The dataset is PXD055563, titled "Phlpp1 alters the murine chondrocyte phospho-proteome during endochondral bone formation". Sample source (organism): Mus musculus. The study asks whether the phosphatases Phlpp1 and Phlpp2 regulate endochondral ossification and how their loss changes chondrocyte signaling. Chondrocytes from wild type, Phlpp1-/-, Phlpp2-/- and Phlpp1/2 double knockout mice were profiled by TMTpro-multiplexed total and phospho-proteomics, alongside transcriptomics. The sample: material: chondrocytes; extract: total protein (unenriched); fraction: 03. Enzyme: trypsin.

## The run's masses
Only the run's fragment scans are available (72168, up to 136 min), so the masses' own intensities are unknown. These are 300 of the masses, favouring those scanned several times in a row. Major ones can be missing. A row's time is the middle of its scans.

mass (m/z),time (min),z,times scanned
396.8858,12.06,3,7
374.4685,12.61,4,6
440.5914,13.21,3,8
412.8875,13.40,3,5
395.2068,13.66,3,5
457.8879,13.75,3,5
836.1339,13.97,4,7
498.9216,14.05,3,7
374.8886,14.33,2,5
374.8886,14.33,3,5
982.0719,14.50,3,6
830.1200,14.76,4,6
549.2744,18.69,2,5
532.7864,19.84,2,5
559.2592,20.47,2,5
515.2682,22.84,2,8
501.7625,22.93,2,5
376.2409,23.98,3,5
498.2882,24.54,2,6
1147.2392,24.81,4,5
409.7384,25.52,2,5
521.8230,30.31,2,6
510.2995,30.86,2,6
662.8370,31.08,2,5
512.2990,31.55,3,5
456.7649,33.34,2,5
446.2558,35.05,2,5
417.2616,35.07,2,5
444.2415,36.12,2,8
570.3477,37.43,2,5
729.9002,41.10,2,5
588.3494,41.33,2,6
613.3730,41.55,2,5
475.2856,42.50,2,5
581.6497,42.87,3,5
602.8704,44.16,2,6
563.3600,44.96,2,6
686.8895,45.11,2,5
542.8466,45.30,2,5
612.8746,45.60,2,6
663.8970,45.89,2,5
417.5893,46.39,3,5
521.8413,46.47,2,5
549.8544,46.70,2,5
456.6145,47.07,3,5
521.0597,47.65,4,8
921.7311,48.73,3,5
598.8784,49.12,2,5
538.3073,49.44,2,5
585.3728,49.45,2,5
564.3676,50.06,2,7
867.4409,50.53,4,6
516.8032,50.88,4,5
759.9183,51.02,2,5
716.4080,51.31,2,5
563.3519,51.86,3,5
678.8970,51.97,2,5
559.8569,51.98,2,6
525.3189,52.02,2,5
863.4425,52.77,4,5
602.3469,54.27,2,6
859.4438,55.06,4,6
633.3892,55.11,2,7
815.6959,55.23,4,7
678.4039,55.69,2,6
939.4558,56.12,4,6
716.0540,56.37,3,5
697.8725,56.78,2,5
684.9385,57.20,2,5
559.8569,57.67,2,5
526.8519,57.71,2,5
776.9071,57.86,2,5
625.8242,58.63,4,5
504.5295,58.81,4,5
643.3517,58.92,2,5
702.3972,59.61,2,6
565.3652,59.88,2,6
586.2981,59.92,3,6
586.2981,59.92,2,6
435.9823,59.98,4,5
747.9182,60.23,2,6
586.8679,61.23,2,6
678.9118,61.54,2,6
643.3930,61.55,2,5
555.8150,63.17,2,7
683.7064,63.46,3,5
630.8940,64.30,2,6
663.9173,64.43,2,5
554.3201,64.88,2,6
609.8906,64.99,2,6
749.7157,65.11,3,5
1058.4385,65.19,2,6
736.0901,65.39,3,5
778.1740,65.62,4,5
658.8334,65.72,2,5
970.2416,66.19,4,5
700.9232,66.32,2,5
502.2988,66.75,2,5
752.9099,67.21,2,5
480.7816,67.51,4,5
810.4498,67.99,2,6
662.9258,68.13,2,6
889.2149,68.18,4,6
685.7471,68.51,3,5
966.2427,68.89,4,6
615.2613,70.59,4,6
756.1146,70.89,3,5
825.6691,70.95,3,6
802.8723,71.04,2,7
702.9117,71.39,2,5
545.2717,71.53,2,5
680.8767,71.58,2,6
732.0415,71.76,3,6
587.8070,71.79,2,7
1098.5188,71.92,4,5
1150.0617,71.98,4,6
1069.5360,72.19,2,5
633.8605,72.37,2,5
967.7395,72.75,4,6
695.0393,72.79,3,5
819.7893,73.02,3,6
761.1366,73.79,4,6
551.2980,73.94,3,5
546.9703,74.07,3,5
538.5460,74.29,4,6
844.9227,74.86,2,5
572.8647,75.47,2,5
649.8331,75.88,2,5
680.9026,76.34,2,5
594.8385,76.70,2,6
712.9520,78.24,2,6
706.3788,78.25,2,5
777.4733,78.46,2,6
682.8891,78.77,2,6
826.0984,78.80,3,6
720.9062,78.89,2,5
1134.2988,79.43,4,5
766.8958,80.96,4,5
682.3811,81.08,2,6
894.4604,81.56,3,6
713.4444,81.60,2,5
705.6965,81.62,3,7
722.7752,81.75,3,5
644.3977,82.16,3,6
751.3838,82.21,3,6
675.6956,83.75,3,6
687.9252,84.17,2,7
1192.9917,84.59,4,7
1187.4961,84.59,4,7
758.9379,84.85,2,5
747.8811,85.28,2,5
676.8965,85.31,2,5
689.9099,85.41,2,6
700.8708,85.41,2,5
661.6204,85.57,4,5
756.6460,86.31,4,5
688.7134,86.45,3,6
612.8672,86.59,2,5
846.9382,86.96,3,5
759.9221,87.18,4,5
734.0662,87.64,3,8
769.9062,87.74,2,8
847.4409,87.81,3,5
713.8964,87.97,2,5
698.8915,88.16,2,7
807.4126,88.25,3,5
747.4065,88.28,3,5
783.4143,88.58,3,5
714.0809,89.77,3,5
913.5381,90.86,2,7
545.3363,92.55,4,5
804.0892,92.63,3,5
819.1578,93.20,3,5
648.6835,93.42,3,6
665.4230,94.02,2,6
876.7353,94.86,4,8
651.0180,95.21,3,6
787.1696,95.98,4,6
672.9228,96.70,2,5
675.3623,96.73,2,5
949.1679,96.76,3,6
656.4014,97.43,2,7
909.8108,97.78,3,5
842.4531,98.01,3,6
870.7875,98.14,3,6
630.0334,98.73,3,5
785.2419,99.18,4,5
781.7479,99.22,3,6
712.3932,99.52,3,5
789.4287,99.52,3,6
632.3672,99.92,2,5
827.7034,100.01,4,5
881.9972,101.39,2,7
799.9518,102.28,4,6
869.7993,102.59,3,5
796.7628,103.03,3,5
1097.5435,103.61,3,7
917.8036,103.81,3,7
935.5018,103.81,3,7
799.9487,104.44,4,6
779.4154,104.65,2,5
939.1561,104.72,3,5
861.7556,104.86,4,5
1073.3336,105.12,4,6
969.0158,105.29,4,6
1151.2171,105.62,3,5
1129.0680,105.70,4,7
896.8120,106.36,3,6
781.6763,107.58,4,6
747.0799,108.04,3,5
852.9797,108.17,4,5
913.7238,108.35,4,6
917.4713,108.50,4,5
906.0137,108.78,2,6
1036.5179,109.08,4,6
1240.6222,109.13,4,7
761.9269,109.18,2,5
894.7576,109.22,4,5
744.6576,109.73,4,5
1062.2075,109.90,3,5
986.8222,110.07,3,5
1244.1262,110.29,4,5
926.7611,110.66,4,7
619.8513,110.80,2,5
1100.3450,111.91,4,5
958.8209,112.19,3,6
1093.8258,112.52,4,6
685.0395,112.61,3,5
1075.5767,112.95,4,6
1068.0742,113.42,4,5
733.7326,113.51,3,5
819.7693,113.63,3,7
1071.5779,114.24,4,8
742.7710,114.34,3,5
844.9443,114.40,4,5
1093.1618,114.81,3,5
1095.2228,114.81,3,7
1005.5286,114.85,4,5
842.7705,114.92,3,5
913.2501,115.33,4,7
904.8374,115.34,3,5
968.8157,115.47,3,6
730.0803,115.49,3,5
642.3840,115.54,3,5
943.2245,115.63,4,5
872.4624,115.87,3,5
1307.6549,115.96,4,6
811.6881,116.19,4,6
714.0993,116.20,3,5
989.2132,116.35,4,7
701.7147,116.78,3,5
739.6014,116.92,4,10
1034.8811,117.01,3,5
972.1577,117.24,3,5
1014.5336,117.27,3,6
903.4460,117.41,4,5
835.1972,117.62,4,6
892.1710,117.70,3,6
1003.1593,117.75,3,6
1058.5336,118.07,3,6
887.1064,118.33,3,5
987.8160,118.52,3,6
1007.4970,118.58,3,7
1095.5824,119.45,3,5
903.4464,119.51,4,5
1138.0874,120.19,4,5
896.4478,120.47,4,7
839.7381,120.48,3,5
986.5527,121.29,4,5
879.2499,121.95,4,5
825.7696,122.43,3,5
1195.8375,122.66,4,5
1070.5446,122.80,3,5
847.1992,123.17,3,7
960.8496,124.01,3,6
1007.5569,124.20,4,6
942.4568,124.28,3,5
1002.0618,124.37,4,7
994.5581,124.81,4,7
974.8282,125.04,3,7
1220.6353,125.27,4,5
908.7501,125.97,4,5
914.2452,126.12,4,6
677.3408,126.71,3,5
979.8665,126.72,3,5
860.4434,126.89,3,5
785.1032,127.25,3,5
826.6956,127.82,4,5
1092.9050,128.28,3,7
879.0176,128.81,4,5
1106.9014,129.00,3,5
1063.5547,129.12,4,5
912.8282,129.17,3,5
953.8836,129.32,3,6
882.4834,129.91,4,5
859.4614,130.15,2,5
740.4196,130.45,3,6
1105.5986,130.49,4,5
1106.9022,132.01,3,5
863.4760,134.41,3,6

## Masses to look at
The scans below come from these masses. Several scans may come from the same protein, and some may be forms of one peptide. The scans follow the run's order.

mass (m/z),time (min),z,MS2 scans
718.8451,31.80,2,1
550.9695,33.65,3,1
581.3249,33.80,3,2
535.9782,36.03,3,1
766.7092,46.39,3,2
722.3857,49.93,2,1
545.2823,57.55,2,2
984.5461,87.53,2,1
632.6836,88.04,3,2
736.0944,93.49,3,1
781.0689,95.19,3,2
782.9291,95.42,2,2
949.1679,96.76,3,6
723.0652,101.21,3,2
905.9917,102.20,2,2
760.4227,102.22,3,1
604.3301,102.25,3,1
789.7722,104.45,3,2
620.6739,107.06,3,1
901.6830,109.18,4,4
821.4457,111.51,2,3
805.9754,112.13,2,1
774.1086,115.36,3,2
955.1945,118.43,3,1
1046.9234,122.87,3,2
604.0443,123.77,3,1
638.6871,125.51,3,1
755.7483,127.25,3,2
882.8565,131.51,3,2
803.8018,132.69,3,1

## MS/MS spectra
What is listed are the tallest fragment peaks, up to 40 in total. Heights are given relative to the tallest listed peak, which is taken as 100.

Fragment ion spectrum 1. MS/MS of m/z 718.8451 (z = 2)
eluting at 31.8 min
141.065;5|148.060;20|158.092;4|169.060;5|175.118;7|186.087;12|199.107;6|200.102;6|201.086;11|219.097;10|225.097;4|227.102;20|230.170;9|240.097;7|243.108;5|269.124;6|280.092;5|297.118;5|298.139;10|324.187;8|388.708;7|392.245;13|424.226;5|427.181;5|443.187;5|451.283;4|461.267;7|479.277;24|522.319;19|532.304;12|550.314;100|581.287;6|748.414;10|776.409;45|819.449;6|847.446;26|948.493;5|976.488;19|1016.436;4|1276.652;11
Annotated peaks: 148.060 y1 +E | 219.097 y2 +A | 392.245 b1 +[TMTpro]-S | 479.277 b2 +S | 550.314 b3 +A | 776.409 b5 +PE | 847.446 b6 +A | 976.488 b7 +E | 201.086 y2-H2O | 443.187 y5-H2O | 461.267 b2-H2O | 532.304 b3-H2O | 451.283 a2 | 522.319 a3 | 748.414 a5 | 819.449 a6 | 948.493 a7 | 158.092 int(QG-CO) | 186.087 int(QG) | 199.107 int(PE-CO) | 227.102 int(PE) | 243.108 int(QGG) | 298.139 int(APE) | 427.181 int(PEAE)
Potential peptides:
1. [TMTpro]-SSAPEAEQGGAE	very strong
From: Y-box-binding protein 1 (Ybx1, P62960)

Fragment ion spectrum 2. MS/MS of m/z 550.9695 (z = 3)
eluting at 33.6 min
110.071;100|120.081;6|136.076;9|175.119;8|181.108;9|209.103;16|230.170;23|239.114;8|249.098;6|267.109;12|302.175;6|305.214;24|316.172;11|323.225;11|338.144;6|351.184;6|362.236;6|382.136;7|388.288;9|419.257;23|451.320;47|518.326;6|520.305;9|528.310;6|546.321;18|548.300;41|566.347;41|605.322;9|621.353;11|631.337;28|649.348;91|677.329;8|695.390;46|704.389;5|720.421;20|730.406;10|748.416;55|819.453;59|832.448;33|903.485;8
Annotated peaks: 451.320 y1 +K[TMTpro] | 566.347 y2 +D | 695.390 y3 +E | 832.448 y4 +H | 903.485 y5 +A | 419.257 b1 +[TMTpro]-N | 548.300 b2 +E | 649.348 b3 +T | 748.416 b4 +V | 819.453 b5 +A | 631.337 b3-H2O | 730.406 b4-H2O | 520.305 a2 | 621.353 a3 | 720.421 a4 | 181.108 int(AH-CO) | 209.103 int(AH) | 239.114 int(HE-CO) | 249.098 int(HE-H2O) | 267.109 int(HE) | 338.144 int(AHE) | 382.136 int(HED) | 110.071 H immonium | 305.214 whole tag
Potential peptides:
1. [TMTpro]-NETVAHEDK[TMTpro]	very strong
From: Nuclear pore complex protein Nup133 (Nup133, Q8R0G9)

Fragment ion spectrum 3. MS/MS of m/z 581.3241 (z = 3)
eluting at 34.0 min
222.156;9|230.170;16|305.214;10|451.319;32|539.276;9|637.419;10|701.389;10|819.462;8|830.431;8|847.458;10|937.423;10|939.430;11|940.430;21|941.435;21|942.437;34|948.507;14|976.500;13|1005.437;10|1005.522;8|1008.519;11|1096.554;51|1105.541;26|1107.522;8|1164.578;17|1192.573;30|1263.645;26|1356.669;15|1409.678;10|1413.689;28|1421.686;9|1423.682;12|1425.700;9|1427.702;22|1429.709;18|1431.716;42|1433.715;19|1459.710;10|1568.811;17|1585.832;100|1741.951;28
Annotated peaks: 451.319 y1 +K[TMTpro] | 637.419 y3 +SV | 847.458 b4 | 976.500 b5 +E | 1105.541 b6 +E | 1192.573 b7 +S | 1263.645 y8-H2O | 701.389 b3-NH3 | 830.431 b4-NH3 | 819.462 a4 | 948.507 a5 | 1164.578 a7 | 1741.951 precursor | 305.214 whole tag
Potential peptides:
1. [TMTpro]-RQEEEESVK[TMTpro]	very strong
From: YTH domain-containing family protein 2 (Ythdf2, Q91YT7)

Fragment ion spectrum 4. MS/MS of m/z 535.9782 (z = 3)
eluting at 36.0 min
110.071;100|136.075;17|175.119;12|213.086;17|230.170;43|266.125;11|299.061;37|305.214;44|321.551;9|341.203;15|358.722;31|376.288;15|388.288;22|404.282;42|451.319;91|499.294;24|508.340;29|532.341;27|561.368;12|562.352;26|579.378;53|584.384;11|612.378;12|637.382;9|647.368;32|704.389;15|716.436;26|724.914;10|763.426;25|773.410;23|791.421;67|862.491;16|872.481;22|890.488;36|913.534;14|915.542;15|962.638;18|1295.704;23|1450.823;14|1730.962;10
Annotated peaks: 451.319 y1 +K[TMTpro] | 579.378 y2 +Q | 716.436 y3 +H | 358.722 y3^2 | 404.282 b1 +[TMTpro]-V | 532.341 b2 +Q | 647.368 b3 +N[Deamidated] | 704.389 b4 +G | 791.421 b5 +S | 890.488 b6 +V | 561.368 y2-H2O | 562.352 y2-NH3 | 773.410 b5-H2O | 872.481 b6-H2O | 376.288 a1 | 763.426 a5 | 862.491 a6 | 266.125 int(HQ) | 110.071 H immonium | 305.214 whole tag
Potential peptides:
1. [TMTpro]-VQN[Deamidated]GSVHQK[TMTpro]	very strong
From: YTH domain-containing family protein 2 (Ythdf2, Q91YT7)

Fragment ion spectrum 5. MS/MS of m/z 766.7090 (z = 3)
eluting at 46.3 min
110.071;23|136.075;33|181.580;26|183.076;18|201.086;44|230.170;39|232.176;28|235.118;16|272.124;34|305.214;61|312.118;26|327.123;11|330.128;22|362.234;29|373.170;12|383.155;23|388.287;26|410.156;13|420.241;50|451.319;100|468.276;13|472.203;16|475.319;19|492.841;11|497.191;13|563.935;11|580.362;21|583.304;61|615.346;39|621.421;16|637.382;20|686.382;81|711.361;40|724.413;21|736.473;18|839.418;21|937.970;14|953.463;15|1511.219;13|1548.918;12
Annotated peaks: 451.319 y1 +K[TMTpro] | 580.362 y2 +E | 637.382 y3 +G | 724.413 y4 +S | 420.241 b1 +[TMTpro]-N[Deamidated] | 583.304 b2 +Y | 711.361 b3 +Q | 839.418 b4 +Q | 953.463 b5 +N | 136.075 Y immonium | 305.214 whole tag
Potential peptides:
1. [TMTpro]-N[Deamidated]YQQNYQNSESGEK[TMTpro]	very strong
From: Y-box-binding protein 1 (Ybx1, P62960)

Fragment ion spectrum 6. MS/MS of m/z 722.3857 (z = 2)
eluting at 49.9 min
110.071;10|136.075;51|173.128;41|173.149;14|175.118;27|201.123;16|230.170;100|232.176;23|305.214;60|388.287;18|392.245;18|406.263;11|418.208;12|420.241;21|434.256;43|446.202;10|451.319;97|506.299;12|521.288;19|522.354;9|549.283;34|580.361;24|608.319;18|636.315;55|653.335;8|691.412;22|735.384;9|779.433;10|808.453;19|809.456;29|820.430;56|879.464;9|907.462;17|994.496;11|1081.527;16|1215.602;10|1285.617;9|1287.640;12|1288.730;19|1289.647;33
Annotated peaks: 451.319 y1 +K[TMTpro] | 580.361 y2 +E | 808.453 y4 +PM | 420.241 b1 +[TMTpro]-D | 549.283 b2 +E | 636.315 b3 +S | 392.245 a1 | 521.288 a2 | 608.319 a3 | 305.214 whole tag
Potential peptides:
1. [TMTpro]-DESPMEK[TMTpro]	weak
From: Glycerol-3-phosphate acyltransferase 3 (Gpat3, Q8C0N2), if the peptide is right

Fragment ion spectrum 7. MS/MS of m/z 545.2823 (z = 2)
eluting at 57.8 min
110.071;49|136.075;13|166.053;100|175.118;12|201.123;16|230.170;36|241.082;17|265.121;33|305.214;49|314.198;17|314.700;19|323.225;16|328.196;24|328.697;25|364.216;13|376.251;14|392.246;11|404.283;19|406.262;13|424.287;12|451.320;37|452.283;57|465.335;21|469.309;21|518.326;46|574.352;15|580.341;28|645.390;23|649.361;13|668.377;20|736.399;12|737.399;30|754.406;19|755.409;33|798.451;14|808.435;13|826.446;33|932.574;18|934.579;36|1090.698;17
Annotated peaks: no ion series assigned
Potential peptides: unknown

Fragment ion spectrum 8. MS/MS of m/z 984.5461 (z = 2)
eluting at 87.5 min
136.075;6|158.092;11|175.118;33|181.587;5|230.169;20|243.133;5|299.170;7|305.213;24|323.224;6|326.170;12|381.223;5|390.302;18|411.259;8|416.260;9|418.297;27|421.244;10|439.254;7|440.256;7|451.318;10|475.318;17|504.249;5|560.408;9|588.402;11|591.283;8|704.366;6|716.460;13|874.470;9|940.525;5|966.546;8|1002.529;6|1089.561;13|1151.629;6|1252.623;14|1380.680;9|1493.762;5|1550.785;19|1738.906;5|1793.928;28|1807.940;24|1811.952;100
Annotated peaks: 175.118 y1 +R | 504.249 y5 | 591.283 y6 +S | 704.366 y7 +I | 874.470 y9 +GL | 1002.529 y10 +Q | 1089.561 y11 +S | 1252.623 y12 +Y | 1380.680 y13 +Q | 1493.762 y14 +L | 1550.785 y15 +G | 418.297 b1 +[TMTpro]-L | 475.318 b2 +G | 588.402 b3 +L | 716.460 b4 +Q | 966.546 b6 +YS | 1151.629 b8 +QG | 158.092 y1-NH3 | 390.302 a1 | 560.408 a3 | 299.170 int(GLQ) | 136.075 Y immonium | 305.213 whole tag
Potential peptides:
1. [TMTpro]-LGLQYSQGLISGSNAR	very strong
From: Translation initiation factor eIF2B subunit delta (Eif2b4, Q61749)

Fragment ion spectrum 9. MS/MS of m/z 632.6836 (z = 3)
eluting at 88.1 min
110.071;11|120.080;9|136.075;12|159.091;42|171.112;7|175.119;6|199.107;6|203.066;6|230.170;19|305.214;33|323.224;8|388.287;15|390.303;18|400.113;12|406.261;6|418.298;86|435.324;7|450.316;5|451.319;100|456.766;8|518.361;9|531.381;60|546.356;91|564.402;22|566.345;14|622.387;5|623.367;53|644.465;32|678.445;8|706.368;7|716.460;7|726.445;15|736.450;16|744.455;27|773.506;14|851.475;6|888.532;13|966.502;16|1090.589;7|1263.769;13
Annotated peaks: 451.319 y1 +K[TMTpro] | 566.345 y2 +D | 623.367 y3 +G | 736.450 y4 +L | 851.475 y5 +D | 966.502 y6 +N[Deamidated] | 418.298 b1 +[TMTpro]-L | 546.356 b2 +Q | 744.455 b4 +PT | 726.445 b4-H2O | 390.303 a1 | 518.361 a2 | 716.460 a4 | 171.112 int(LG) | 199.107 int(PT) | 159.091 W immonium | 305.214 whole tag
Potential peptides:
1. [TMTpro]-LQPTWN[Deamidated]DLGDK[TMTpro]	very strong
From: Thioredoxin domain-containing protein 5 (Txndc5, Q91W90)

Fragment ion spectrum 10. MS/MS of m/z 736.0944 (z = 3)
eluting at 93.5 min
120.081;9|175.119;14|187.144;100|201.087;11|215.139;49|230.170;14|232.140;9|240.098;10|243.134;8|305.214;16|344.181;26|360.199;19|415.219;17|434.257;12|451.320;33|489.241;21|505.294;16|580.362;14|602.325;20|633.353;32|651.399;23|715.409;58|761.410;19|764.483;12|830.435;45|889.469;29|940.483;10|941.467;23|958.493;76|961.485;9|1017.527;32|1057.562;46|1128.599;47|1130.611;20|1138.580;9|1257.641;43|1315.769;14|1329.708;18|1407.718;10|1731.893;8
Annotated peaks: 451.320 y1 +K[TMTpro] | 580.362 y2 +E | 651.399 y3 +A | 764.483 y4 +I | 434.257 b1 +[TMTpro]-E | 505.294 b2 +A | 633.353 b3 +Q | 761.410 b4 +Q | 889.469 b5 +Q | 1017.527 b6 +Q | 1130.611 b7 +L | 1329.708 b9 +QA | 305.214 whole tag
Potential peptides:
1. [TMTpro]-EAQQQQLQALIAEK[TMTpro]	very strong
From: Intraflagellar transport protein 20 homolog (Ift20, Q61025)

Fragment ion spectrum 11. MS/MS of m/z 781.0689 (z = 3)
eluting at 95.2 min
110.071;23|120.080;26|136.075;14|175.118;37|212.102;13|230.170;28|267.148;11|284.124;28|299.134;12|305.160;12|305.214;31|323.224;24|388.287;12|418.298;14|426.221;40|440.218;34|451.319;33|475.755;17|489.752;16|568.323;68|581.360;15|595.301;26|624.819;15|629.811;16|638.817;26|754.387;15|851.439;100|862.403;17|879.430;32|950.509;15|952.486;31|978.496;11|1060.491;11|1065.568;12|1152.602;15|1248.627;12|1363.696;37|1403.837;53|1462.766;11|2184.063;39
Annotated peaks: 175.118 y1 +R | 568.323 y4 +VFF | 754.387 y6 +AD | 851.439 y7 +P | 426.221 y7^2 | 952.486 y8 +T | 1065.568 y9 +L | 1152.602 y10 +S | 1363.696 y12 +PN | 1462.766 y13 +V | 879.430 b4 | 440.218 b4^2 | 978.496 b5 +V | 489.752 b5^2 | 595.301 b7^2 +PN | 638.817 b8^2 +S | 305.160 y2-NH3 | 1248.627 y11-H2O | 624.819 y11-H2O^2 | 862.403 b4-NH3 | 629.811 b8-H2O^2 | 950.509 a5 | 212.102 int(PN) | 284.124 int(PAD) | 299.134 int(PNS) | 120.080 F immonium | 305.214 whole tag
Potential peptides:
1. [TMTpro]-REC[Carbamidomethyl]EVPNSLTPADVFFR	very strong
From: Nuclear pore complex protein Nup133 (Nup133, Q8R0G9)

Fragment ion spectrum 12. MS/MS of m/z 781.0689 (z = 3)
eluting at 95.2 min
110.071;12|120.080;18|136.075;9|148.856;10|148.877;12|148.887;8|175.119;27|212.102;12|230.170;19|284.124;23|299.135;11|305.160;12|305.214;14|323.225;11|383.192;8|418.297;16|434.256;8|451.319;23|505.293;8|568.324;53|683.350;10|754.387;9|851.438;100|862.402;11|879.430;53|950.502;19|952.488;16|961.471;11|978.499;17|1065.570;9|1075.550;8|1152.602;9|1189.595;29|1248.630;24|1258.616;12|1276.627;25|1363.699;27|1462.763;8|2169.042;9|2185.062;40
Same precursor as scan 11 and at about the same time. Shared peaks include scan 11's y4, y6, y7, y8, y9, y10, y12 and y13.
Annotated peaks: 175.119 y1 +R | 568.324 y4 +VFF | 683.350 y5 +D | 754.387 y6 +A | 851.438 y7 +P | 952.488 y8 +T | 1065.570 y9 +L | 1152.602 y10 +S | 1363.699 y12 +PN | 1462.763 y13 +V | 879.430 b4 | 978.499 b5 +V | 1075.550 b6 +P | 1189.595 b7 +N | 1276.627 b8 +S | 305.160 y2-NH3 | 1248.630 y11-H2O | 862.402 b4-NH3 | 961.471 b5-NH3 | 1258.616 b8-H2O | 950.502 a5 | 212.102 int(PN) | 284.124 int(PAD) | 299.135 int(PNS) | 383.192 int(PADV) | 120.080 F immonium | 305.214 whole tag
Potential peptides:
1. [TMTpro]-REC[Carbamidomethyl]EVPNSLTPADVFFR	very strong
From: Nuclear pore complex protein Nup133 (Nup133, Q8R0G9)

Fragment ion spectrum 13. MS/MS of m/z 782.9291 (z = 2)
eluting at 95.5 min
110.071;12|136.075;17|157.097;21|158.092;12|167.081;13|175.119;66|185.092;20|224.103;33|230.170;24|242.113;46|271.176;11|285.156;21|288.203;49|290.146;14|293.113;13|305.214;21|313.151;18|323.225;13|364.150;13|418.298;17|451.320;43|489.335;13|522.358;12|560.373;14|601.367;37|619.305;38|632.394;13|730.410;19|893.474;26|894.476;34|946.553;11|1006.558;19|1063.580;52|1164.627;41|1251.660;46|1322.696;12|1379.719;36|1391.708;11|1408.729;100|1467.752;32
Annotated peaks: 175.119 y1 +R | 290.146 y2 +D | 619.305 y5 +ISE | 418.298 b1 +[TMTpro]-L | 489.335 b2 +A | 560.373 b3 +A | 946.553 b7 | 158.092 y1-NH3 | 305.214 whole tag
Potential peptides:
1. [TMTpro]-LAALASDISEDR	very strong
From: Nuclear pore complex protein Nup133 (Nup133, Q8R0G9)

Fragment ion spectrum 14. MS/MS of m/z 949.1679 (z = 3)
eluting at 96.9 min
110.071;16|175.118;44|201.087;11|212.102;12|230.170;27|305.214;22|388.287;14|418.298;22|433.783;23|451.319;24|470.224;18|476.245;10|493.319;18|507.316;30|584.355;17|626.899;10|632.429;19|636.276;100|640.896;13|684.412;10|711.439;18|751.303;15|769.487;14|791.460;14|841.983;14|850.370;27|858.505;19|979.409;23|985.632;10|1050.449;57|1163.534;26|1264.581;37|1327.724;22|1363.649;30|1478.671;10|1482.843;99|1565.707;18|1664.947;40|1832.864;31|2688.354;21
Annotated peaks: 175.118 y1 +R | 476.245 y4 +TAE | 636.276 y5 +C[Carbamidomethyl] | 751.303 y6 +D | 850.370 y7 +V | 979.409 y8 +E | 1050.449 y9 +A | 1163.534 y10 +I | 1264.581 y11 +T | 1363.649 y12 +V | 1478.671 y13 +D | 1565.707 y14 +S | 1832.864 y17 +PGL | 433.783 b2^2 +[TMTpro]-K[TMTpro]E | 507.316 b3^2 +F | 584.355 b5^2 +PG | 640.896 b6^2 +L | 684.412 b7^2 +S | 1482.843 b8 +D | 791.460 b9^2 +V | 841.983 b10^2 +T | 1664.947 b10-H2O | 985.632 a3 | 201.087 int(AE) | 470.224 int(PGLSD) | 305.214 whole tag
Potential peptides:
1. [TMTpro]-K[TMTpro]EFPGLSDVTIAEVDC[Carbamidomethyl]TAER	very strong
From: Thioredoxin domain-containing protein 5 (Txndc5, Q91W90)

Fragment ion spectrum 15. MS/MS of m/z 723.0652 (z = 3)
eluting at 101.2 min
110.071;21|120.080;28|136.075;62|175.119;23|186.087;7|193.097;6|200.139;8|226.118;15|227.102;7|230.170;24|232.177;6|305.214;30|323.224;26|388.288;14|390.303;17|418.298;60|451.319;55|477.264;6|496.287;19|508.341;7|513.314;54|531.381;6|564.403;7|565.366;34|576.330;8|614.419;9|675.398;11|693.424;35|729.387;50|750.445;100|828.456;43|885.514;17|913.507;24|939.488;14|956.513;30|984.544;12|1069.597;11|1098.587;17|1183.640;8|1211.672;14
Annotated peaks: 175.119 y1 +R | 513.314 y4 +PQI | 729.387 y6 +SE | 828.456 y7 +V | 956.513 y8 +Q | 1069.597 y9 +L | 1183.640 y10 +N | 418.298 b1 +[TMTpro]-L | 565.366 b2 +F | 693.424 b3 +Q | 750.445 b4 +G | 913.507 b5 +Y | 984.544 b6 +A | 1098.587 b7 +N | 1211.672 b8 +L | 496.287 y4-NH3 | 939.488 y8-NH3 | 390.303 a1 | 885.514 a5 | 186.087 int(QG) | 226.118 int(PQ) | 227.102 int(EP) | 120.080 F immonium | 136.075 Y immonium | 305.214 whole tag
Potential peptides:
1. [TMTpro]-LFQGYANLQVSEPQIR	very strong
From: Protein O-glucosyltransferase 2 (Poglut2, Q9JHP7)

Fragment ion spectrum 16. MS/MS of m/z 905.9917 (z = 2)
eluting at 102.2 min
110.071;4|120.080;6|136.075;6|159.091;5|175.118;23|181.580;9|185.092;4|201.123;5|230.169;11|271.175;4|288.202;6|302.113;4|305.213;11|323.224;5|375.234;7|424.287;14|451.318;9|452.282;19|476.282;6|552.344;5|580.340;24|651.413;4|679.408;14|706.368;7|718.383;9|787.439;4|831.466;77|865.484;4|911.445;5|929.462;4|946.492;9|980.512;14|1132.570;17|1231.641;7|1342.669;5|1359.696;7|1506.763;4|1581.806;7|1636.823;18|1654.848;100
Annotated peaks: 175.118 y1 +R | 288.202 y2 +I | 375.234 y3 +S | 476.282 y4 +T | 718.383 y7 +GGQ | 831.466 y8 +L | 946.492 y9 +D | 1132.570 y10 +W | 1231.641 y11 +V | 1359.696 y12 +Q | 452.282 b1 +[TMTpro]-F | 580.340 b2 +Q | 679.408 b3 +V | 865.484 b4 +W | 980.512 b5 +D | 271.175 y2-NH3 | 929.462 y9-NH3 | 1342.669 y12-NH3 | 1506.763 b11-NH3 | 424.287 a1 | 552.344 a2 | 651.413 a3 | 201.123 int(SI) | 302.113 int(WD) | 120.080 F immonium | 159.091 W immonium | 305.213 whole tag
Potential peptides:
1. [TMTpro]-FQVWDLGGQTSIR	very strong
From: ADP-ribosylation factor-like protein 1 (Arl1, P61211)

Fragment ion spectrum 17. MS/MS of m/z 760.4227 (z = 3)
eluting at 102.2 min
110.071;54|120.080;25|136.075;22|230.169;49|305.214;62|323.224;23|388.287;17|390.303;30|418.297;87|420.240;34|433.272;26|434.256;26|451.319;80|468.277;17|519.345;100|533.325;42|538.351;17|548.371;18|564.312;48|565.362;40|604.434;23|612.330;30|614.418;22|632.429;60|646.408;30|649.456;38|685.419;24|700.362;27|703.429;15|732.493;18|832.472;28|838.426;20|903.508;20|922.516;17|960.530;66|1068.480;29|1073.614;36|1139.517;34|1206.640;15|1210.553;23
Annotated peaks: 451.319 y1 +K[TMTpro] | 565.362 y2 +N | 922.516 y5 +DEL | 1206.640 y7 +HF | 420.240 b1 +[TMTpro]-D | 533.325 b2 +I | 646.408 b3 +L | 703.429 b4 +G | 832.472 b5 +E | 903.508 b6 +A | 960.530 b7 +G | 1073.614 b8 +L | 685.419 b4-H2O | 110.071 H immonium | 120.080 F immonium | 305.214 whole tag
Potential peptides:
1. [TMTpro]-DILGEAGLHFDELNK[TMTpro]	very strong
From: Intraflagellar transport protein 20 homolog (Ift20, Q61025)

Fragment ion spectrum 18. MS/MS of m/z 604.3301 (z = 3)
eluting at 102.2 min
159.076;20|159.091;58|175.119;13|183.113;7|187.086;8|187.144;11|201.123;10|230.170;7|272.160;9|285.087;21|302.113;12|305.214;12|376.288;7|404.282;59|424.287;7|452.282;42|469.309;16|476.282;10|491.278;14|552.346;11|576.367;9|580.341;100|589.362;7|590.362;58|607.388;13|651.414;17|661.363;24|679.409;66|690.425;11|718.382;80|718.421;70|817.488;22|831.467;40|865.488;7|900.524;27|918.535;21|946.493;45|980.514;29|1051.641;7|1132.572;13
The same neutral mass as scan 16, in a different charge state and at about the same time. The peaks in common include that scan's b4, b5, y1, y4, y7, y8, y9 and y10.
Annotated peaks: 175.119 y1 +R | 476.282 y4 +TSI | 661.363 y6 +GQ | 718.382 y7 +G | 831.467 y8 +L | 946.493 y9 +D | 1132.572 y10 +W | 452.282 b1 +[TMTpro]-F | 580.341 b2 +Q | 679.409 b3 +V | 865.488 b4 +W | 980.514 b5 +D | 424.287 a1 | 552.346 a2 | 651.414 a3 | 183.113 int(SI-H2O) | 201.123 int(SI) | 302.113 int(WD) | 159.091 W immonium | 305.214 whole tag
Potential peptides:
1. [TMTpro]-FQVWDLGGQTSIR	very strong
From: ADP-ribosylation factor-like protein 1 (Arl1, P61211)

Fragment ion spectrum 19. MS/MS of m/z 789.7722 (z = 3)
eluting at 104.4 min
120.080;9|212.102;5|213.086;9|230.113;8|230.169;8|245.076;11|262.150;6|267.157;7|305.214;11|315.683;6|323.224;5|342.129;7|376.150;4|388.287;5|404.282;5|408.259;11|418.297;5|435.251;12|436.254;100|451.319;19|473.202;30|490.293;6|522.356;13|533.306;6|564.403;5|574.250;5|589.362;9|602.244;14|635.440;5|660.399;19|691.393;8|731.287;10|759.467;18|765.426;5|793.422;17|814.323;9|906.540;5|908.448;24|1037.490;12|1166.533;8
Annotated peaks: 451.319 y1 +K[TMTpro] | 522.356 y2 +A | 635.440 y3 +I | 490.293 b2 +[TMTpro]-AN | 589.362 b3 +V | 660.399 b4 +A | 759.467 b5 +V | 906.540 b6 +F | 342.129 int(PDE) | 120.080 F immonium | 305.214 whole tag
Potential peptides:
1. [TMTpro]-ANVAVFLQDPDEEIAK[TMTpro]	very strong
From: G1/S-specific cyclin-E1 (Ccne1, Q61457)

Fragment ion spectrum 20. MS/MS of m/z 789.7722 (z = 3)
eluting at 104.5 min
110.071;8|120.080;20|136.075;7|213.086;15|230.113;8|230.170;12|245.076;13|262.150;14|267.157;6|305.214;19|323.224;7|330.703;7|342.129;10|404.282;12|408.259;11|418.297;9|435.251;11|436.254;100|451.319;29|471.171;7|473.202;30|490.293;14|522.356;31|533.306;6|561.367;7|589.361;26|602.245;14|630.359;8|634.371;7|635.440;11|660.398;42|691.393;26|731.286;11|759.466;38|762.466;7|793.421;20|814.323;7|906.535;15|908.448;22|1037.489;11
The same precursor as scan 19 and at about the same time. Recurring here: scan 19's b2, b3, b4, b5, b6, y1, y2 and y3.
Annotated peaks: 451.319 y1 +K[TMTpro] | 522.356 y2 +A | 635.440 y3 +I | 490.293 b2 +[TMTpro]-AN | 589.361 b3 +V | 660.398 b4 +A | 759.466 b5 +V | 906.535 b6 +F | 561.367 a3 | 342.129 int(PDE) | 471.171 int(PDEE) | 120.080 F immonium | 305.214 whole tag
Potential peptides:
1. [TMTpro]-ANVAVFLQDPDEEIAK[TMTpro]	very strong
From: G1/S-specific cyclin-E1 (Ccne1, Q61457)

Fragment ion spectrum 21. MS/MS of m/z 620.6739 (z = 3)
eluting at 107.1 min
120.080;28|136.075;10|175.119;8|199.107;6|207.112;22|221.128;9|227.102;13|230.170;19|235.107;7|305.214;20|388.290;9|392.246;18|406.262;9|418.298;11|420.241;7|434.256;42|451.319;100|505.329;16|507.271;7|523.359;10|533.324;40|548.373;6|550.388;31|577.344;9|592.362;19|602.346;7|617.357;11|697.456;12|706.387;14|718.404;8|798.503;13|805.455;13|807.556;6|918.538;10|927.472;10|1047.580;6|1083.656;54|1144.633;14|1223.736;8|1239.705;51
Annotated peaks: 451.319 y1 +K[TMTpro] | 550.388 y2 +V | 697.456 y3 +F | 798.503 y4 +T | 235.107 b2 +SF | 207.112 a2 | 120.080 F immonium | 305.214 whole tag
Potential peptides:
1. SFEDTIAQGITFVK[TMTpro]	strong
From: Thioredoxin domain-containing protein 5 (Txndc5, Q91W90)

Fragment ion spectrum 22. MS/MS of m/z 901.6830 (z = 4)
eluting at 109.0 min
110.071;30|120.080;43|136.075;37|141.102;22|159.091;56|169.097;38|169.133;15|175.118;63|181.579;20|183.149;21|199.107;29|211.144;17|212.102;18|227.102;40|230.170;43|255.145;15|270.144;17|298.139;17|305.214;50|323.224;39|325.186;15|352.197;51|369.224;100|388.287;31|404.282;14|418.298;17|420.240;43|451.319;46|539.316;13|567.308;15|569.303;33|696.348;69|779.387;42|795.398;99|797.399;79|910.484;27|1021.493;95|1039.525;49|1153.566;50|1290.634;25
Annotated peaks: 175.118 y1 +R | 369.224 y3 +PP | 569.303 y5 +AE | 795.398 y7 +PE | 1021.493 y9 +PE | 1290.634 y12 +PAT | 420.240 b1 +[TMTpro]-D | 567.308 b2 +F | 696.348 b3 +E | 797.399 b4 +T | 910.484 b5 +L | 1039.525 b6 +E | 1153.566 b7 +N | 255.145 y2-NH3 | 352.197 y3-NH3 | 779.387 b4-H2O | 539.316 a2 | 141.102 int(PA-CO) | 169.097 int(PA) | 199.107 int(TP) | 227.102 int(EP) | 270.144 int(PAT) | 298.139 int(EPA) | 120.080 F immonium | 159.091 W immonium | 305.214 whole tag
Potential peptides:
1. [TMTpro]-DFETLENWM[Oxidation]LQTLNEEPATPEPEAEPPR	strong
From: Thioredoxin domain-containing protein 5 (Txndc5, Q91W90)

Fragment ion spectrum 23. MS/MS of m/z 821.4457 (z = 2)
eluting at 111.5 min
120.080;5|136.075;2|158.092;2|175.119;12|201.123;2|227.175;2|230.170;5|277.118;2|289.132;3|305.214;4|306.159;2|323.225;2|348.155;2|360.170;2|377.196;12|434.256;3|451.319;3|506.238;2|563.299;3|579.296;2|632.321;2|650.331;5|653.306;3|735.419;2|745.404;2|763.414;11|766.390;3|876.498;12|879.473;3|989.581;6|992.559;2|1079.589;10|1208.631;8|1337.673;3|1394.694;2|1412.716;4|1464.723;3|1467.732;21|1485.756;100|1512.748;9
Annotated peaks: 175.119 y1 +R | 306.159 y2 +M | 377.196 y3 +A | 506.238 y4 +E | 653.306 y5 +F | 766.390 y6 +L | 879.473 y7 +L | 992.559 y8 +L | 1079.589 y9 +S | 1208.631 y10 +E | 434.256 b1 +[TMTpro]-E | 563.299 b2 +E | 650.331 b3 +S | 763.414 b4 +L | 876.498 b5 +L | 989.581 b6 +L | 158.092 y1-NH3 | 289.132 y2-NH3 | 360.170 y3-NH3 | 632.321 b3-H2O | 745.404 b4-H2O | 735.419 a4 | 201.123 int(SL) | 227.175 int(LL) | 277.118 int(FE) | 348.155 int(FEA) | 120.080 F immonium | 305.214 whole tag
Potential peptides:
1. [TMTpro]-EESLLLFEAMR	very strong
From: Glutamine--tRNA ligase (Qars1, Q8BML9)

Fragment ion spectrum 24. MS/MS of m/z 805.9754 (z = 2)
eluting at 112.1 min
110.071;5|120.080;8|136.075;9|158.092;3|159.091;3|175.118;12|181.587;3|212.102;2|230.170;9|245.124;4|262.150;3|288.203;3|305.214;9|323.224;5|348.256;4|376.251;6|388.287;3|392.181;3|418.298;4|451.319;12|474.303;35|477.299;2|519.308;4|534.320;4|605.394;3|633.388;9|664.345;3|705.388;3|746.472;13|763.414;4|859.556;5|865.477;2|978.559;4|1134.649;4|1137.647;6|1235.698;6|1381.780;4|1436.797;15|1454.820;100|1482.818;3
Annotated peaks: 175.118 y1 +R | 262.150 y2 +S | 474.303 y4 +LV | 865.477 y7 +LYD | 978.559 y8 +L | 1134.649 y10 +GV | 1235.698 y11 +T | 376.251 b1 +[TMTpro]-A | 477.299 b2 +T | 534.320 b3 +G | 633.388 b4 +V | 746.472 b5 +L | 859.556 b6 +L | 1137.647 b8 +YD | 158.092 y1-NH3 | 245.124 y2-NH3 | 348.256 a1 | 605.394 a4 | 392.181 int(LYD) | 136.075 Y immonium | 305.214 whole tag
Potential peptides:
1. [TMTpro]-ATGVLLYDLVSR	very strong
From: Glutamine--tRNA ligase (Qars1, Q8BML9)

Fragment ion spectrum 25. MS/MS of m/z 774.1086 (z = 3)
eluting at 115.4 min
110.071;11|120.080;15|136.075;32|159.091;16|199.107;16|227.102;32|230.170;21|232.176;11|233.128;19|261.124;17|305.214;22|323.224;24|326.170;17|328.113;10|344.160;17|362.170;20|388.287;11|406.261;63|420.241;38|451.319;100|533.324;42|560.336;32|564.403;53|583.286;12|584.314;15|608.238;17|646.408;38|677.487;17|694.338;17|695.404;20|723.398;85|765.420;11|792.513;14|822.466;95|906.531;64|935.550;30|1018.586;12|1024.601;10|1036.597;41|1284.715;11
Annotated peaks: 451.319 y1 +K[TMTpro] | 564.403 y2 +L | 677.487 y3 +L | 792.513 y4 +D | 1024.601 y6 +TM | 1284.715 y8 +PY | 406.261 b1 +[TMTpro]-T | 560.336 b3 +PG | 723.398 b4 +Y | 822.466 b5 +V | 935.550 b6 +I | 1036.597 b7 +T | 906.531 y5-NH3 | 1018.586 b7-H2O | 695.404 a4 | 199.107 int(TP) | 233.128 int(PY-CO) | 261.124 int(PY) | 344.160 int(TPY-H2O) | 362.170 int(TPY) | 608.238 int(PYTMD) | 136.075 Y immonium | 305.214 whole tag
Potential peptides:
1. [TMTpro]-TPGYVITPYTMDLLK[TMTpro]	very strong
From: Glutamine--tRNA ligase (Qars1, Q8BML9)

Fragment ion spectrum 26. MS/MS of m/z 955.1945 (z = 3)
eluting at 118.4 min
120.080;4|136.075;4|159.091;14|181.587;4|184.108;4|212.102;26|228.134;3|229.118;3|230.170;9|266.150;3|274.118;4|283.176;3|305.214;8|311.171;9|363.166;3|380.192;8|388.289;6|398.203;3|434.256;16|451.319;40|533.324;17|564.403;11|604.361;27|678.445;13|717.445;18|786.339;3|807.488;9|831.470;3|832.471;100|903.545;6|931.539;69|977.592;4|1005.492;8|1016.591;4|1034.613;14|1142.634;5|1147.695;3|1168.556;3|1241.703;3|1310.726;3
Annotated peaks: 451.319 y1 +K[TMTpro] | 564.403 y2 +I | 678.445 y3 +N | 807.488 y4 +E | 977.592 y6 +GL | 1034.613 y7 +G | 1147.695 y8 +I | 434.256 b1 +[TMTpro]-E | 533.324 b2 +V | 604.361 b3 +A | 717.445 b4 +I | 832.471 b5 +D | 931.539 b6 +V | 1142.634 b8 +PN | 1241.703 b9 +V | 903.545 y5-NH3 | 1310.726 b10-H2O | 184.108 int(PN-CO) | 212.102 int(PN) | 228.134 int(NI) | 229.118 int(ID) | 274.118 int(SW) | 311.171 int(VPN) | 398.203 int(PNVS) | 159.091 W immonium | 305.214 whole tag
Potential peptides:
1. [TMTpro]-EVAIDVPNVSWSDIGGLENIK[TMTpro]	very strong
From: ATPase family gene 2 protein homolog A (Afg2a, Q3UMC0)

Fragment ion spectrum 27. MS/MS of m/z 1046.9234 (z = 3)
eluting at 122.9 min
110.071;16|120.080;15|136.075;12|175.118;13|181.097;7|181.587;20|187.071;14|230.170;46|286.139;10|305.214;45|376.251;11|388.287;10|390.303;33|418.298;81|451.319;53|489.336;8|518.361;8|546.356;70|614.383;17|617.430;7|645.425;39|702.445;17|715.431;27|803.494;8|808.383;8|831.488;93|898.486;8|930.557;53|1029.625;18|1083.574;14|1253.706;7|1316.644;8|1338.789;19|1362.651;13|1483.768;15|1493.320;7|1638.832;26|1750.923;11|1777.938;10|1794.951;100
Annotated peaks: 451.319 y1 +K[TMTpro] | 614.383 y2 +Y | 715.431 y3 +T | 1483.768 y10 | 1794.951 y13 +PTI | 418.298 b1 +[TMTpro]-L | 546.356 b2 +Q | 645.425 b3 +V | 702.445 b4 +G | 831.488 b5 +E | 930.557 b6 +V | 1029.625 b7 +V | 1777.938 y13-NH3 | 390.303 a1 | 518.361 a2 | 617.430 a3 | 803.494 a5 | 187.071 int(GE) | 286.139 int(VGE) | 120.080 F immonium | 136.075 Y immonium | 305.214 whole tag
Potential peptides:
1. [TMTpro]-LQVGEVVTTIPTIGFNVETVTYK[TMTpro] + a sodium ion in place of a proton (+21.982 Da) (site open)	strong
From: ADP-ribosylation factor-like protein 1 (Arl1, P61211)

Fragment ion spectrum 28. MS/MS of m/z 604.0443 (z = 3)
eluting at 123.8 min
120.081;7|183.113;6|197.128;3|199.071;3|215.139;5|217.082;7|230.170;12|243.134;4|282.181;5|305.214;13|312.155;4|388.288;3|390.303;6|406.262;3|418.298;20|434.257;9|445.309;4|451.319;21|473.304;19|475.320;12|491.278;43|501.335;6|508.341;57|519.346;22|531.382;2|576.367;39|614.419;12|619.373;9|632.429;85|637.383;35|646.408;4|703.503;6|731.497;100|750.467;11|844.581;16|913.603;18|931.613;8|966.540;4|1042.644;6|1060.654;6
Annotated peaks: 451.319 y1 +K[TMTpro] | 508.341 y2 +G | 637.383 y3 +E | 750.467 y4 +L | 966.540 y6 +SE | 418.298 b1 +[TMTpro]-L | 519.346 b2 +T | 632.429 b3 +L | 731.497 b4 +V | 844.581 b5 +I | 931.613 b6 +S | 1060.654 b7 +E | 619.373 y3-H2O | 501.335 b2-H2O | 614.419 b3-H2O | 913.603 b6-H2O | 1042.644 b7-H2O | 390.303 a1 | 703.503 a4 | 197.128 int(TL-H2O) | 199.071 int(SE-H2O) | 215.139 int(TL) | 217.082 int(SE) | 243.134 int(EL) | 305.214 whole tag
Potential peptides:
1. [TMTpro]-LTLVISELEGK[TMTpro]	very strong
From: Tripartite motif-containing protein 26 (Trim26, Q99PN3)

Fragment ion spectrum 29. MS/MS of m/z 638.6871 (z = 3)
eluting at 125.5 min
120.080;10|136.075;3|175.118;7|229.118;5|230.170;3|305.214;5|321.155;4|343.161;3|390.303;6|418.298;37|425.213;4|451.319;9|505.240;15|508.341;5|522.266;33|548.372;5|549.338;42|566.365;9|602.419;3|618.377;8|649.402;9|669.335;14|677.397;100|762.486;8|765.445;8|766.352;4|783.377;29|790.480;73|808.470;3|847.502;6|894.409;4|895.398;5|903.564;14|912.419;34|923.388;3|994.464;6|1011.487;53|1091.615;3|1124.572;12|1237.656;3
Annotated peaks: 175.118 y1 +R | 425.213 y3 +SY | 522.266 y4 +P | 669.335 y5 +F | 783.377 y6 +N | 912.419 y7 +E | 1011.487 y8 +V | 1124.572 y9 +I | 1237.656 y10 +L | 418.298 b1 +[TMTpro]-L | 549.338 b2 +M | 677.397 b3 +Q | 790.480 b4 +L | 903.564 b5 +I | 321.155 y2-NH3 | 505.240 y4-NH3 | 766.352 y6-NH3 | 894.409 y7-H2O | 895.398 y7-NH3 | 994.464 y8-NH3 | 390.303 a1 | 649.402 a3 | 762.486 a4 | 229.118 int(VE) | 343.161 int(VEN) | 120.080 F immonium | 136.075 Y immonium | 305.214 whole tag
Potential peptides:
1. [TMTpro]-LMQLIVENFPSYR	very strong
From: Queuosine 5'-phosphate N-glycosylase/hydrolase (QNG1, G3X8U3)

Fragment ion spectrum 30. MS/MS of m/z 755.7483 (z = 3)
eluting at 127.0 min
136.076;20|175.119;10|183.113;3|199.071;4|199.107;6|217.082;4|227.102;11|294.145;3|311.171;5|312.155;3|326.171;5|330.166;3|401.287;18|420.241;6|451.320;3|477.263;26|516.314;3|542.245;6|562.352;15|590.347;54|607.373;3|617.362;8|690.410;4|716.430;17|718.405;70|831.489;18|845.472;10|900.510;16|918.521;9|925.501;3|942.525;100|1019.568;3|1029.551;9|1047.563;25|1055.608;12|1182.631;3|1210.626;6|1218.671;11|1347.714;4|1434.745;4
Annotated peaks: 175.119 y1 +R | 401.287 y3 +LL | 516.314 y4 +D | 617.362 y5 +T | 716.430 y6 +V | 845.472 y7 +E | 942.525 y8 +P | 1055.608 y9 +L | 1218.671 y10 +Y | 1347.714 y11 +E | 1434.745 y12 +S | 420.241 b1 +[TMTpro]-D | 477.263 b2 +G | 590.347 b3 +I | 718.405 b4 +Q | 831.489 b5 +L | 918.521 b6 +S | 1047.563 b7 +E | 1210.626 b8 +Y | 925.501 y8-NH3 | 900.510 b6-H2O | 1029.551 b7-H2O | 562.352 a3 | 690.410 a4 | 1019.568 a7 | 1182.631 a8 | 199.071 int(SE-H2O) | 199.107 int(PE-CO) | 217.082 int(SE) | 227.102 int(PE) | 312.155 int(LSE-H2O) | 326.171 int(PEV) | 330.166 int(LSE) | 542.245 int(PEVTD) | 136.076 Y immonium
Potential peptides:
1. [TMTpro]-DGIQLSEYLPEVTDLLR	very strong
From: Nuclear pore complex protein Nup133 (Nup133, Q8R0G9)

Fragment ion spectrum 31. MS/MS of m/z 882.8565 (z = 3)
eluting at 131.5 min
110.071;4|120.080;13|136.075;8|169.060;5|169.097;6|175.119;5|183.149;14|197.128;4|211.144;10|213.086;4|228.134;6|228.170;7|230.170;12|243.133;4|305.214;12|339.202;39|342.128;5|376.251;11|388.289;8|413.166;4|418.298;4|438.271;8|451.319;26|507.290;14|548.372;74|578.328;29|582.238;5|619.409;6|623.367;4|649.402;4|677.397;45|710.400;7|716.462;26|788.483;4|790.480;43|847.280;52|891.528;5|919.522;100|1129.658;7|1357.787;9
Annotated peaks: 451.319 y1 +K[TMTpro] | 548.372 y2 +P | 619.409 y3 +A | 716.462 y4 +P | 376.251 b1 +[TMTpro]-A | 507.290 b2 +M | 578.328 b3 +A | 677.397 b4 +V | 790.480 b5 +L | 919.522 b6 +E | 1129.658 b8 +PL | 649.402 a4 | 891.528 a6 | 169.097 int(PA) | 183.149 int(PL-CO) | 211.144 int(PL) | 228.134 int(QV) | 243.133 int(LE) | 339.202 int(PLQ) | 438.271 int(PLQV) | 120.080 F immonium | 305.214 whole tag
Potential peptides:
1. [TMTpro]-AMAVLEPLQVVITNFPAPK[TMTpro]	very strong
From: Glutamine--tRNA ligase (Qars1, Q8BML9)

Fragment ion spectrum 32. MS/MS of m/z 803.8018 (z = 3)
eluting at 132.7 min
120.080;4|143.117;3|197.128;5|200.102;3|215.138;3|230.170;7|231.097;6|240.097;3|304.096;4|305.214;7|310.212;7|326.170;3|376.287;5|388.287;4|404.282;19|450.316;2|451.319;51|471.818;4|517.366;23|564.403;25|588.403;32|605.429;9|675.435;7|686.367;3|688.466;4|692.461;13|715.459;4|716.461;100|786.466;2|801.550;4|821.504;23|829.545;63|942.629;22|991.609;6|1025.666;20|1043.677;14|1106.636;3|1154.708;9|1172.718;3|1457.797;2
Annotated peaks: 451.319 y1 +K[TMTpro] | 564.403 y2 +L | 692.461 y3 +Q | 821.504 y4 +E | 991.609 y6 +GI | 1106.636 y7 +D | 404.282 b1 +[TMTpro]-V | 517.366 b2 +L | 588.403 b3 +A | 716.461 b4 +Q | 829.545 b5 +L | 942.629 b6 +L | 1043.677 b7 +T | 1172.718 b8 +E | 675.435 y3-NH3 | 1025.666 b7-H2O | 1154.708 b8-H2O | 1457.797 b11-H2O | 376.287 a1 | 688.466 a4 | 801.550 a5 | 197.128 int(LT-H2O) | 200.102 int(AQ) | 215.138 int(LT) | 231.097 int(TE) | 304.096 int(MDG) | 305.214 whole tag
Potential peptides:
1. [TMTpro]-VLAQLLTEMDGIEQLK[TMTpro]	very strong
From: ATPase family gene 2 protein homolog A (Afg2a, Q3UMC0)

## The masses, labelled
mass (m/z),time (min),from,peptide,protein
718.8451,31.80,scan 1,[TMTpro]-SSAPEAEQGGAE,Ybx1
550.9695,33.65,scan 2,[TMTpro]-NETVAHEDK[TMTpro],Nup133
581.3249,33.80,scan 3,[TMTpro]-RQEEEESVK[TMTpro],Ythdf2
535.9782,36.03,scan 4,[TMTpro]-VQN[Deamidated]GSVHQK[TMTpro],Ythdf2
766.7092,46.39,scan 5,[TMTpro]-N[Deamidated]YQQNYQNSESGEK[TMTpro],Ybx1
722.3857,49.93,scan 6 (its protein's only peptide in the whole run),[TMTpro]-DESPMEK[TMTpro] (uncertain),"Gpat3, if the peptide is right (rests on one peptide)"
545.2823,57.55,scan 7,unlabelled,-
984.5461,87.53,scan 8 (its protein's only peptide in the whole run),[TMTpro]-LGLQYSQGLISGSNAR,Eif2b4 (rests on one peptide)
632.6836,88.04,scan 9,[TMTpro]-LQPTWN[Deamidated]DLGDK[TMTpro],Txndc5
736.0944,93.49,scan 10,[TMTpro]-EAQQQQLQALIAEK[TMTpro],Ift20
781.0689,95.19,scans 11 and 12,[TMTpro]-REC[Carbamidomethyl]EVPNSLTPADVFFR,Nup133
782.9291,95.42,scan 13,[TMTpro]-LAALASDISEDR,Nup133
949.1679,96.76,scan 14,[TMTpro]-K[TMTpro]EFPGLSDVTIAEVDC[Carbamidomethyl]TAER,Txndc5
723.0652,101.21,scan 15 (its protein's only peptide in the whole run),[TMTpro]-LFQGYANLQVSEPQIR,Poglut2 (rests on one peptide)
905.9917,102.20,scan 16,[TMTpro]-FQVWDLGGQTSIR,Arl1
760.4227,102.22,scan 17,[TMTpro]-DILGEAGLHFDELNK[TMTpro],Ift20
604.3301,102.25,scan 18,[TMTpro]-FQVWDLGGQTSIR,Arl1
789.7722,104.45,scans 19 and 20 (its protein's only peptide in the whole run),[TMTpro]-ANVAVFLQDPDEEIAK[TMTpro],Ccne1 (rests on one peptide)
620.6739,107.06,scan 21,SFEDTIAQGITFVK[TMTpro],Txndc5
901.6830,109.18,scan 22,[TMTpro]-DFETLENWM[Oxidation]LQTLNEEPATPEPEAEPPR,Txndc5
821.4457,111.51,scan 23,[TMTpro]-EESLLLFEAMR,Qars1
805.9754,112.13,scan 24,[TMTpro]-ATGVLLYDLVSR,Qars1
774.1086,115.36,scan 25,[TMTpro]-TPGYVITPYTMDLLK[TMTpro],Qars1
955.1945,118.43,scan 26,[TMTpro]-EVAIDVPNVSWSDIGGLENIK[TMTpro],Afg2a
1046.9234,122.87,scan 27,[TMTpro]-LQVGEVVTTIPTIGFNVETVTYK[TMTpro] with a sodium ion in place of a proton (+21.982 Da) (unlocalised),Arl1
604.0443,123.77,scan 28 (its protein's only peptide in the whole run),[TMTpro]-LTLVISELEGK[TMTpro],Trim26 (rests on one peptide)
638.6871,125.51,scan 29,[TMTpro]-LMQLIVENFPSYR,QNG1
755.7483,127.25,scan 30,[TMTpro]-DGIQLSEYLPEVTDLLR,Nup133
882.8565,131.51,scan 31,[TMTpro]-AMAVLEPLQVVITNFPAPK[TMTpro],Qars1
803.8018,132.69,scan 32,[TMTpro]-VLAQLLTEMDGIEQLK[TMTpro],Afg2a

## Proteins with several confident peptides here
- Scans 1 and 5: 2 peptides of Y-box-binding protein 1 (Ybx1, P62960). These scans cover residues 155-168 and 311-322 of its 322 residues.
- Scans 2, 11, 12, 13 and 30: 4 peptides of Nuclear pore complex protein Nup133 (Nup133, Q8R0G9). These scans cover residues 509-517, 674-690, 975-986 and 1110-1126 of its 1155 residues.
- Scans 3 and 4: 2 peptides of YTH domain-containing family protein 2 (Ythdf2, Q91YT7). These scans cover residues 18-26 and 563-571 of its 579 residues.
- Scans 9, 14, 21 and 22: 4 peptides of Thioredoxin domain-containing protein 5 (Txndc5, Q91W90). These scans cover residues 81-91, 142-169, 316-329 and 351-370 of its 417 residues.
- Scans 10 and 17: 2 peptides of Intraflagellar transport protein 20 homolog (Ift20, Q61025). These scans cover residues 4-18 and 87-100 of its 132 residues.
- Scans 16, 18 and 27: 2 peptides of ADP-ribosylation factor-like protein 1 (Arl1, P61211). These scans cover residues 37-59 and 63-75 of its 181 residues.
- Scans 23, 24, 25 and 31: 4 peptides of Glutamine--tRNA ligase (Qars1, Q8BML9). These scans cover residues 51-62, 240-254, 381-391 and 568-586 of its 775 residues.
- Scans 26 and 32: 2 peptides of ATPase family gene 2 protein homolog A (Afg2a, Q3UMC0). These scans cover residues 616-636 and 749-764 of its 893 residues.